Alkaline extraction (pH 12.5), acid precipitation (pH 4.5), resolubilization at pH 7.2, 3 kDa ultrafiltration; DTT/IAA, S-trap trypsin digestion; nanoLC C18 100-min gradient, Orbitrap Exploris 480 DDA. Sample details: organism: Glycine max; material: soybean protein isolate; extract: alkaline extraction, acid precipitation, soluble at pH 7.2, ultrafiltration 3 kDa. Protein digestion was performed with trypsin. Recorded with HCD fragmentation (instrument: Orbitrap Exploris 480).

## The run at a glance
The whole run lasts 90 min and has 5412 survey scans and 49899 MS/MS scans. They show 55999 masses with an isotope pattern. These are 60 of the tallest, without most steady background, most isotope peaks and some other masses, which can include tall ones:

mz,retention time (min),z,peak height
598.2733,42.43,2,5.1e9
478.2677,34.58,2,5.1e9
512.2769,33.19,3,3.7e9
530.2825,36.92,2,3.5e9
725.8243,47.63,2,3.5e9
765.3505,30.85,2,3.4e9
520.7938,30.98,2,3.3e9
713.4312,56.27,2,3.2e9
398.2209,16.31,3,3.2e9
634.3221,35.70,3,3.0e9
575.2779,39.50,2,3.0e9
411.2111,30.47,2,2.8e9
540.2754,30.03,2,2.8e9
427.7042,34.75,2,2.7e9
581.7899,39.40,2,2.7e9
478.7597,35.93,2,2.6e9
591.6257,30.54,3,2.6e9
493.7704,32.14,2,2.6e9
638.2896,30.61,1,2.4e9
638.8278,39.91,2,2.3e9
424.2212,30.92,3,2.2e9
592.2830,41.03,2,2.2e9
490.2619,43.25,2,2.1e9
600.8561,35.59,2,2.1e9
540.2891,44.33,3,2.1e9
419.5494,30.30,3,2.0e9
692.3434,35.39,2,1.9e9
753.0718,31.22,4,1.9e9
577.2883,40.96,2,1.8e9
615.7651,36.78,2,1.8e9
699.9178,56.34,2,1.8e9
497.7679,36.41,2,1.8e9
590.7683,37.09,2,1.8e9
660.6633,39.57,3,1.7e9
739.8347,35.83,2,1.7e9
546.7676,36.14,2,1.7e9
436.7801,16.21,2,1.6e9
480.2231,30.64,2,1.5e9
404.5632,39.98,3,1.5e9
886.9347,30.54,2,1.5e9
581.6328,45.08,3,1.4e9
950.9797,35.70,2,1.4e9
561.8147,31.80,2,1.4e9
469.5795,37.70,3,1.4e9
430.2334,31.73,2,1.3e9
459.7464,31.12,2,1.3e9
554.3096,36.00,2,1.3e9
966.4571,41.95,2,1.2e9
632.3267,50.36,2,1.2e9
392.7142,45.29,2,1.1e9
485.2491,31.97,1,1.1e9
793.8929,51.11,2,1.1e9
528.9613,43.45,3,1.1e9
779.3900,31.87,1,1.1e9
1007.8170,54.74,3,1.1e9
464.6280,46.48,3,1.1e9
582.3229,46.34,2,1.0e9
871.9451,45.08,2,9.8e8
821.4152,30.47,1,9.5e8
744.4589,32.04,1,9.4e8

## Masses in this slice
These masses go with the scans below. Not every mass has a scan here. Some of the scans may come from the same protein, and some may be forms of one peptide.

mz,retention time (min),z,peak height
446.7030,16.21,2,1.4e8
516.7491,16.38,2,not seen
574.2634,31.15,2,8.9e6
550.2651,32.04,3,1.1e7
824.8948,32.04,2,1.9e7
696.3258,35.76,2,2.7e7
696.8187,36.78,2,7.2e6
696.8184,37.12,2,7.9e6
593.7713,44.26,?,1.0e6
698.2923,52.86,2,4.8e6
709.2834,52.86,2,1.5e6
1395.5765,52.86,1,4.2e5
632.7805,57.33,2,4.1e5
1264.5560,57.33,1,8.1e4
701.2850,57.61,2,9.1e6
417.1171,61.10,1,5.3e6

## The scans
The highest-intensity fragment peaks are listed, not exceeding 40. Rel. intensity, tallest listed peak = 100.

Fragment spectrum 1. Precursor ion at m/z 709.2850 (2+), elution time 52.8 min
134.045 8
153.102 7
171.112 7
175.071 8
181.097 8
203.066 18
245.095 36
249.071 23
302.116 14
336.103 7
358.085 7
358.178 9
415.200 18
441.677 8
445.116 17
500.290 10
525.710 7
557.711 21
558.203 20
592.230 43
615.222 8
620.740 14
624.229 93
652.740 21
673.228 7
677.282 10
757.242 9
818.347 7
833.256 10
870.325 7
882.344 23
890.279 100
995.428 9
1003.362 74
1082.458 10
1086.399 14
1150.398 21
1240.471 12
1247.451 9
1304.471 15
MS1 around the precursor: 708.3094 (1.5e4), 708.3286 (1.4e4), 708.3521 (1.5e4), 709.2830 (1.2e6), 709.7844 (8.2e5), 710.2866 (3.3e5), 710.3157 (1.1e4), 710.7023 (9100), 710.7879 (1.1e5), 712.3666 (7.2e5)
Candidate peptides:
- LGPM(+15.99)IGC(+57.02)DLSSDD plus a sodium ion in place of a proton (+21.982 Da), site not determined: high
- LGP(+15.99)MIGC(+57.02)DLSSDD with a sodium ion in place of a proton (+21.982 Da); the site is not settled: very low
The fragments leave the site open.
From: Napin-type 2S albumin 1 (LOC547892, Q9ZNZ4)
Peak annotations for the leading candidate: [(134.045, "y1"), (153.102, "b2-H2O"), (171.112, "b2"), (175.071, "internal SS"), (203.066, "internal SD"), (245.095, "internal PM(+15.99)"), (249.071, "y2"), (302.116, "internal GPM(+15.99)"), (336.103, "y3"), (358.178, "internal PM(+15.99)I"), (415.200, "b4"), (673.228, "y6"), (677.282, "precursor-CH4SO^2"), (818.347, "b8-CH4SO"), (833.256, "y7"), (882.344, "b8"), (890.279, "y8"), (995.428, "b9"), (1003.362, "y9"), (1082.458, "b10"), (1086.399, "y10-CH4SO"), (1150.398, "y10"), (1240.471, "y12-CH4SO"), (1247.451, "y11"), (1304.471, "y12")]

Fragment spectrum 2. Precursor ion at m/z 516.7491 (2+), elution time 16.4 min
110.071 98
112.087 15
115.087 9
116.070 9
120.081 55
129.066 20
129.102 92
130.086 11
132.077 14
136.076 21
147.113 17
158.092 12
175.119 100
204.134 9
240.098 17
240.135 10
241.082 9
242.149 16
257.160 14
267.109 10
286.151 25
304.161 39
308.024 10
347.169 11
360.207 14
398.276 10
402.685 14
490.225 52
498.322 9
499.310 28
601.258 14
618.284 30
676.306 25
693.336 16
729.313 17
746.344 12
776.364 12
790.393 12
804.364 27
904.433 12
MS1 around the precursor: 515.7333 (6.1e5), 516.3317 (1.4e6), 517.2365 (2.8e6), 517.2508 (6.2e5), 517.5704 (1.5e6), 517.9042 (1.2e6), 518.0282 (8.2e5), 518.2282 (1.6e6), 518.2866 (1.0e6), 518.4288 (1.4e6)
Candidate peptides:
- NQSEQLEGK: low
From: Napin-type 2S albumin 1 (LOC547892, Q9ZNZ4), if the peptide is right
Peak annotations: [(129.102, "y1-H2O"), (130.086, "y1-NH3"), (147.113, "y1"), (204.134, "y2"), (790.393, "y7")]

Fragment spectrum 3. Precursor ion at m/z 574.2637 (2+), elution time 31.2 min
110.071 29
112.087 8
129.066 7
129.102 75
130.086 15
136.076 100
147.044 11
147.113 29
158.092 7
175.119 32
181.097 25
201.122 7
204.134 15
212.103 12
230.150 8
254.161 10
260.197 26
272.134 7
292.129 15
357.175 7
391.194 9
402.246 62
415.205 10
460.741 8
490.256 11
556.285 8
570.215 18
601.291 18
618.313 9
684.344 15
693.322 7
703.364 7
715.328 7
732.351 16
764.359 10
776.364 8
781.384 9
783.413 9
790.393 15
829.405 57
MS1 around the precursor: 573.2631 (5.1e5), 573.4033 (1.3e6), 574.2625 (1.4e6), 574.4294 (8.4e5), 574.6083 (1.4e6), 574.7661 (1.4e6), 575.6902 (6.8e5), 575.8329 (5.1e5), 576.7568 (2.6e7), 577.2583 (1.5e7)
Candidate peptides:
- DNQSEQLEGK: high
From: Napin-type 2S albumin 1 (LOC547892, Q9ZNZ4)
Peak annotations: [(129.102, "y1-H2O"), (130.086, "y1-NH3"), (147.113, "y1"), (204.134, "y2"), (703.364, "y6"), (790.393, "y7")]

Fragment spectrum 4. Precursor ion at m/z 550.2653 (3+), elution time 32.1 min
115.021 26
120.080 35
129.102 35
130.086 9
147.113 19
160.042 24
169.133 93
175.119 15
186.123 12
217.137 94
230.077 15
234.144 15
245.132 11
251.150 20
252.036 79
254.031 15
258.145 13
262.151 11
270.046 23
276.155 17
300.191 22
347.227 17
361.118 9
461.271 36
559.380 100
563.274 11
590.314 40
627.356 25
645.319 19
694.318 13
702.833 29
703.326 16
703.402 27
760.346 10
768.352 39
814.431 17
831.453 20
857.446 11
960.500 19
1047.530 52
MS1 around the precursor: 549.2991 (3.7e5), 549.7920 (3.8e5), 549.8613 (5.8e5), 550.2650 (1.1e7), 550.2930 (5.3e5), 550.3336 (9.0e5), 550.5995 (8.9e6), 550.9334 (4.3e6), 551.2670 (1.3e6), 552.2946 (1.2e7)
Candidate peptides:
- IMDNQSEQLEGKEK: very high
From: Napin-type 2S albumin 1 (LOC547892, Q9ZNZ4)
Peak annotations: [(129.102, "y1-H2O"), (130.086, "y1-NH3"), (147.113, "y1"), (186.123, "internal GK"), (217.137, "a2"), (230.077, "internal DN"), (245.132, "b2"), (258.145, "y2-H2O"), (276.155, "y2"), (361.118, "internal MDN"), (461.271, "y4"), (590.314, "y5"), (645.319, "y11^2"), (694.318, "y12-NH3^2"), (702.833, "y12^2"), (703.402, "y6"), (768.352, "y13^2"), (814.431, "y7-NH3"), (831.453, "y7"), (960.500, "y8"), (1047.530, "y9")]

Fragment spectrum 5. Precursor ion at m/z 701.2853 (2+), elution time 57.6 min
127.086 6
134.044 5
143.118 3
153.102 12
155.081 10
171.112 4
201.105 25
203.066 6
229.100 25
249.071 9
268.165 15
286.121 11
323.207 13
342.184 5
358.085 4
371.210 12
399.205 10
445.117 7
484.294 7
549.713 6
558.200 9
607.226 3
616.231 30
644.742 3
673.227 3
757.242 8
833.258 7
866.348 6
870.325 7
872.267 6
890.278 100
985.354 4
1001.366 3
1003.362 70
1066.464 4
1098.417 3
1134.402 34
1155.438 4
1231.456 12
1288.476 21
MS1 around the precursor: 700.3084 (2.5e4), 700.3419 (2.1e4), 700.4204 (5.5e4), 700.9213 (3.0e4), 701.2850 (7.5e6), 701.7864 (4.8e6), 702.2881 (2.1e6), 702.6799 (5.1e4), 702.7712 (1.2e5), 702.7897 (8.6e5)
Against scan 1, the neutral mass is about 16.00 Da lighter. Shared peaks include scan 1's b2, y1, y2, y6, y7, y8 and y9. Shifted by that mass: that scan's b4 to 399.205, b8 to 866.348, b10 to 1066.464, y10 to 1134.402, y11 to 1231.456.
Candidate peptides:
- LGPMIGC(+57.02)DLSSDD with a sodium ion in place of a proton (+21.982 Da) (unlocalised): high
From: Napin-type 2S albumin 1 (LOC547892, Q9ZNZ4)
Peak annotations: [(127.086, "internal GP-CO"), (134.044, "y1"), (143.118, "a2"), (153.102, "b2-H2O"), (155.081, "internal GP"), (171.112, "b2"), (201.105, "internal PM-CO"), (203.066, "internal SD"), (229.100, "internal PM"), (249.071, "y2"), (268.165, "b3"), (286.121, "internal GPM"), (342.184, "internal PMI"), (371.210, "a4"), (399.205, "b4"), (673.227, "y6"), (833.258, "y7"), (866.348, "b8"), (872.267, "y8-H2O"), (890.278, "y8"), (985.354, "y9-H2O"), (1003.362, "y9"), (1066.464, "b10"), (1134.402, "y10"), (1231.456, "y11"), (1288.476, "y12")]

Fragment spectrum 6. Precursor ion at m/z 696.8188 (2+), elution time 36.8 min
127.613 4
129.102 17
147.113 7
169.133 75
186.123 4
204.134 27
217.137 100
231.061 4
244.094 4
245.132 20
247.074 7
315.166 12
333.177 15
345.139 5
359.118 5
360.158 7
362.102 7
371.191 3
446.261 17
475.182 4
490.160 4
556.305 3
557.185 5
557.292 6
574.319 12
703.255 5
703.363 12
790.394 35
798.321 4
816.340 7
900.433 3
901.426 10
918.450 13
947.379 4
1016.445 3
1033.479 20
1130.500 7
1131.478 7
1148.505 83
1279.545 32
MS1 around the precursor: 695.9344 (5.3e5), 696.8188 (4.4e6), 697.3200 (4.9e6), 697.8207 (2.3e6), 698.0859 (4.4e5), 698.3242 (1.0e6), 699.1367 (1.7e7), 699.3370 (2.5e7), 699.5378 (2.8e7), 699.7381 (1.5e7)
Compared with scan 3, the neutral mass is about 245.11 Da heavier. Recurring here: that scan's y1, y2, y6 and y7.
Candidate peptides:
- IMDN(+0.98)QSEQLEGK: very high
From: Napin-type 2S albumin 1 (LOC547892, Q9ZNZ4)
Peak annotations: [(129.102, "y1-H2O"), (147.113, "y1"), (186.123, "y2-H2O"), (204.134, "y2"), (217.137, "a2"), (231.061, "internal DN(+0.98)"), (244.094, "internal N(+0.98)Q"), (245.132, "b2"), (247.074, "internal MD"), (315.166, "y3-H2O"), (333.177, "y3"), (345.139, "internal QSE"), (359.118, "internal DN(+0.98)Q"), (360.158, "b3"), (362.102, "internal MDN(+0.98)"), (371.191, "internal EQL"), (446.261, "y4"), (475.182, "b4"), (490.160, "internal MDN(+0.98)Q"), (556.305, "y5-H2O"), (557.292, "y5-NH3"), (574.319, "y5"), (703.363, "y6"), (790.394, "y7"), (900.433, "y8-H2O"), (901.426, "y8-NH3"), (918.450, "y8"), (947.379, "b8"), (1016.445, "y9-NH3"), (1033.479, "y9"), (1130.500, "y10-H2O"), (1131.478, "y10-NH3"), (1148.505, "y10"), (1279.545, "y11")]

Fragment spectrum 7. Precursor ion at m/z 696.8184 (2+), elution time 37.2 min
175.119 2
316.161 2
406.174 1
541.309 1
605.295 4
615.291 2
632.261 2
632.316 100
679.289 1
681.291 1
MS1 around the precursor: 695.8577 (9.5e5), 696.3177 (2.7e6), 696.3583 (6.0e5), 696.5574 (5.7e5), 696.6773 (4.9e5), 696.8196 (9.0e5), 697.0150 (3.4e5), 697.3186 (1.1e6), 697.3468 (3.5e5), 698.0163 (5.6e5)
Candidate peptides: none found

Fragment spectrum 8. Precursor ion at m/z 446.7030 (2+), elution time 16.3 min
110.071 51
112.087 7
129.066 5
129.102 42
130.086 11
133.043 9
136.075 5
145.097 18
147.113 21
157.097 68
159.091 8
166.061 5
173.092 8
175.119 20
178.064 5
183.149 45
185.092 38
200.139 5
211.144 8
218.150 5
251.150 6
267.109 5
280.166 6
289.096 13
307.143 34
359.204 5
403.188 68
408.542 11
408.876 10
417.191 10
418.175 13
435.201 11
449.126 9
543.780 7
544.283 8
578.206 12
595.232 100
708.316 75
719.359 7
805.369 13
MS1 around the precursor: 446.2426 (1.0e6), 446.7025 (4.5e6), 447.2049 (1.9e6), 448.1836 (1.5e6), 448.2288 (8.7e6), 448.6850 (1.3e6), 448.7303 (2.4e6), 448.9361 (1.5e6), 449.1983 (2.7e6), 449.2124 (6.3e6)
Candidate peptides:
- SPIC(+57.02)QC(+57.02)K: very high
From: Napin-type 2S albumin 1 (LOC547892, Q9ZNZ4)
Peak annotations: [(129.102, "y1-H2O"), (130.086, "y1-NH3"), (133.043, "imm. C(cam)"), (147.113, "y1"), (157.097, "a2"), (183.149, "internal PI-CO"), (185.092, "b2"), (211.144, "internal PI"), (280.166, "b3-H2O"), (289.096, "internal C(+57.02)Q"), (307.143, "y2"), (403.188, "y6^2"), (417.191, "y3-H2O"), (418.175, "y3-NH3"), (435.201, "y3"), (449.126, "internal C(+57.02)QC(+57.02)"), (578.206, "y4-NH3"), (595.232, "y4"), (708.316, "y5"), (805.369, "y6")]

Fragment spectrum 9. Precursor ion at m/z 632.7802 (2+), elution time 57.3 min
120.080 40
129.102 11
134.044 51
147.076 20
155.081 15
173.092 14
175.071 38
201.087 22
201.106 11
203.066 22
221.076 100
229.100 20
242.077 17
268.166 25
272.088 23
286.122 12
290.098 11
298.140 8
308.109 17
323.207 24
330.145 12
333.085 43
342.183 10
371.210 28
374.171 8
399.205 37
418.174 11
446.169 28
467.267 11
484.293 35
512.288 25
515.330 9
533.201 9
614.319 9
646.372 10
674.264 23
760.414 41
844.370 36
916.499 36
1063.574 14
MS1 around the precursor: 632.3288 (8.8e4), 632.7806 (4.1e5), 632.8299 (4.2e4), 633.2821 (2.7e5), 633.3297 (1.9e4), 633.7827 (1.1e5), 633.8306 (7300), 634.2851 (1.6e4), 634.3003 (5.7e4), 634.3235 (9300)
Compared with scan 5, the neutral mass is about 137.01 Da lighter. The peaks in common include scan 5's b3, b4 and y1.
Candidate peptides:
- LGPMIGC(+57.02)DLSSD: very high
From: Napin-type 2S albumin 1 (LOC547892, Q9ZNZ4)
Peak annotations: [(134.044, "y1"), (203.066, "y2-H2O"), (221.076, "y2"), (268.166, "b3"), (286.122, "internal GPM"), (290.098, "y3-H2O"), (308.109, "y3"), (333.085, "internal GC(+57.02)D"), (342.183, "internal PMI"), (371.210, "a4"), (399.205, "b4"), (446.169, "internal IGC(+57.02)D"), (484.293, "a5"), (512.288, "b5"), (674.264, "internal PMIGC(+57.02)D"), (844.370, "b8")]

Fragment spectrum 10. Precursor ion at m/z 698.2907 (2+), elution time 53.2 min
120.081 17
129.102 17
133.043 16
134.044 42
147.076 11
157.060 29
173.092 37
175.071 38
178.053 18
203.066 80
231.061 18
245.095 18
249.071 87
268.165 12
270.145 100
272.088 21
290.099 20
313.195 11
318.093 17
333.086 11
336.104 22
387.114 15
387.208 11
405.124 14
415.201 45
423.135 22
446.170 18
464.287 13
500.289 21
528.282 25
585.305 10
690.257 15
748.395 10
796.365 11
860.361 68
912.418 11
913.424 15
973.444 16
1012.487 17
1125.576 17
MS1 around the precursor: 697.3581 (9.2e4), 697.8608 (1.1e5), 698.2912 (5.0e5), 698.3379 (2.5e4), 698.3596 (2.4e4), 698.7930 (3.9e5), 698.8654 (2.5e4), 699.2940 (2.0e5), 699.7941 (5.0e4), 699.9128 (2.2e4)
Relative to scan 1, the neutral mass is about 21.99 Da lighter. The peaks in common include that scan's b4, y1, y2 and y3. Shifted by that mass: scan 1's b8 to 860.361, b9 to 973.444.
Candidate peptides:
- LGPM(+15.99)IGC(+57.02)DLSSDD: very high
From: Napin-type 2S albumin 1 (LOC547892, Q9ZNZ4)
Peak annotations: [(133.043, "imm. C(cam)"), (134.044, "y1"), (231.061, "y2-H2O"), (249.071, "y2"), (268.165, "b3"), (272.088, "internal SSD-H2O"), (290.099, "internal SSD"), (318.093, "y3-H2O"), (333.086, "internal GC(+57.02)D"), (336.104, "y3"), (387.208, "a4"), (405.124, "y4-H2O"), (415.201, "b4"), (423.135, "y4"), (446.170, "internal IGC(+57.02)D"), (464.287, "b5-CH4SO"), (500.289, "a5"), (528.282, "b5"), (585.305, "b6"), (690.257, "internal PM(+15.99)IGC(+57.02)D"), (796.365, "b8-CH4SO"), (860.361, "b8"), (973.444, "b9")]

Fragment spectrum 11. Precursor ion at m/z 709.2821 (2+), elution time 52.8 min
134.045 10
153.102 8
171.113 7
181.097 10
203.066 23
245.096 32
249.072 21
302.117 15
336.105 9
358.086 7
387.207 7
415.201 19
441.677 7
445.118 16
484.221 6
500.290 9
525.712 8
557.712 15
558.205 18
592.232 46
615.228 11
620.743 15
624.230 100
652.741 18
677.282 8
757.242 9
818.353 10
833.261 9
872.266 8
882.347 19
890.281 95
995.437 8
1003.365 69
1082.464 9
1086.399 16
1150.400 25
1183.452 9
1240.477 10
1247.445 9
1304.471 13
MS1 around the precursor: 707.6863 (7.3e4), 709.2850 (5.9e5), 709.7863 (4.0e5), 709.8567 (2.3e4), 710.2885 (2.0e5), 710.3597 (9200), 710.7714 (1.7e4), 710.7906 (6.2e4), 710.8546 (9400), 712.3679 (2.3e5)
Same precursor as scan 1 and at about the same time. Shared peaks include scan 1's y2, y3, y7, y8, y9, y10, y11 and y12.
Candidate peptides:
- LGPM(+15.99)IGC(+57.02)DLSSDD + a sodium ion in place of a proton (+21.982 Da) (site open): high
- LGP(+15.99)MIGC(+57.02)DLSSDD with a sodium ion in place of a proton (+21.982 Da); the site is not settled: very low
The fragments leave the site open.
From: Napin-type 2S albumin 1 (LOC547892, Q9ZNZ4)
Peak annotations for the leading candidate: [(134.045, "y1"), (153.102, "b2-H2O"), (171.113, "b2"), (203.066, "internal SD"), (245.096, "internal PM(+15.99)"), (249.072, "y2"), (302.117, "internal GPM(+15.99)"), (336.105, "y3"), (387.207, "a4"), (415.201, "b4"), (677.282, "precursor-CH4SO^2"), (818.353, "b8-CH4SO"), (833.261, "y7"), (872.266, "y8-H2O"), (882.347, "b8"), (890.281, "y8"), (995.437, "b9"), (1003.365, "y9"), (1082.464, "b10"), (1086.399, "y10-CH4SO"), (1150.400, "y10"), (1183.452, "y11-CH4SO"), (1240.477, "y12-CH4SO"), (1247.445, "y11"), (1304.471, "y12")]

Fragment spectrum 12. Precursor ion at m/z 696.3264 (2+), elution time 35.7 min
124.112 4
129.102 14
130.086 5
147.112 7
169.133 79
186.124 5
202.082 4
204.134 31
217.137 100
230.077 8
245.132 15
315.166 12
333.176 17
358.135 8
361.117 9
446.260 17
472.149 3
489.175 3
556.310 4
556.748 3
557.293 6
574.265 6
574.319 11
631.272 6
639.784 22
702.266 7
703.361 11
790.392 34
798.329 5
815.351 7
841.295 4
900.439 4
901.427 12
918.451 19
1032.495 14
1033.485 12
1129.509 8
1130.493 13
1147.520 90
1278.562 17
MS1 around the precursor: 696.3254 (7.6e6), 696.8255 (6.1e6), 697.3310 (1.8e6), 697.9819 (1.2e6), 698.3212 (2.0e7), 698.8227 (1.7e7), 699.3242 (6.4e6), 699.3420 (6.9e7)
Against scan 6, the neutral mass is about 0.98 Da lighter. The peaks in common include scan 6's y1, y2, y3, y4, y5, y6, y7 and y8. Moved by the same mass: scan 6's y9 to 1032.495, y10 to 1147.520, y11 to 1278.562.
Candidate peptides:
- IMDNQSEQLEGK: very high
From: Napin-type 2S albumin 1 (LOC547892, Q9ZNZ4)
Peak annotations: [(129.102, "y1-H2O"), (130.086, "y1-NH3"), (147.112, "y1"), (186.124, "y2-H2O"), (202.082, "internal DN-CO"), (204.134, "y2"), (217.137, "a2"), (230.077, "internal DN"), (245.132, "b2"), (315.166, "y3-H2O"), (333.176, "y3"), (358.135, "internal DNQ"), (361.117, "internal MDN"), (446.260, "y4"), (489.175, "internal MDNQ"), (556.310, "y5-H2O"), (557.293, "y5-NH3"), (574.265, "y10^2"), (574.319, "y5"), (631.272, "y11-NH3^2"), (639.784, "y11^2"), (703.361, "y6"), (790.392, "y7"), (900.439, "y8-H2O"), (901.427, "y8-NH3"), (918.451, "y8"), (1032.495, "y9"), (1129.509, "y10-H2O"), (1130.493, "y10-NH3"), (1147.520, "y10"), (1278.562, "y11")]

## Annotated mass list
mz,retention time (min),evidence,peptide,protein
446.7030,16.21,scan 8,SPIC(+57.02)QC(+57.02)K,Napin-type 2S albumin 1 (Q9ZNZ4)
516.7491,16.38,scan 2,NQSEQLEGK (uncertain),"Napin-type 2S albumin 1 (Q9ZNZ4), if the peptide is right"
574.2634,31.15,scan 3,DNQSEQLEGK,Napin-type 2S albumin 1 (Q9ZNZ4)
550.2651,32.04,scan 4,IMDNQSEQLEGKEK,Napin-type 2S albumin 1 (Q9ZNZ4)
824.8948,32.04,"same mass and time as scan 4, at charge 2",IMDNQSEQLEGKEK,Napin-type 2S albumin 1 (Q9ZNZ4)
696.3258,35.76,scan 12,IMDNQSEQLEGK,Napin-type 2S albumin 1 (Q9ZNZ4)
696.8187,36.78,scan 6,IMDN(+0.98)QSEQLEGK,Napin-type 2S albumin 1 (Q9ZNZ4)
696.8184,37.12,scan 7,unknown,-
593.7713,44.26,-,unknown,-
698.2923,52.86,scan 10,LGPM(+15.99)IGC(+57.02)DLSSDD,Napin-type 2S albumin 1 (Q9ZNZ4)
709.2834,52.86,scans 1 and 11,"LGPM(+15.99)IGC(+57.02)DLSSDD plus a sodium ion in place of a proton (+21.982 Da), site not determined (site uncertain)",Napin-type 2S albumin 1 (Q9ZNZ4)
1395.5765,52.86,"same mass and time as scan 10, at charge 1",LGPM(+15.99)IGC(+57.02)DLSSDD,Napin-type 2S albumin 1 (Q9ZNZ4)
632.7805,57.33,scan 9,LGPMIGC(+57.02)DLSSD,Napin-type 2S albumin 1 (Q9ZNZ4)
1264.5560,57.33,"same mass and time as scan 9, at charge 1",LGPMIGC(+57.02)DLSSD,Napin-type 2S albumin 1 (Q9ZNZ4)
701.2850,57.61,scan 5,"LGPMIGC(+57.02)DLSSDD, carrying a sodium ion in place of a proton (+21.982 Da) at an undetermined site",Napin-type 2S albumin 1 (Q9ZNZ4)
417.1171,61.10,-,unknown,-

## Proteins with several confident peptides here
- Scans 1, 3, 4, 5, 6, 8, 9, 10, 11 and 12: 6 peptides of Napin-type 2S albumin 1 (LOC547892, Q9ZNZ4). These scans cover residues 103-109, 114-127 and 143-155 of its 155 residues. Scan 2 may belong here too.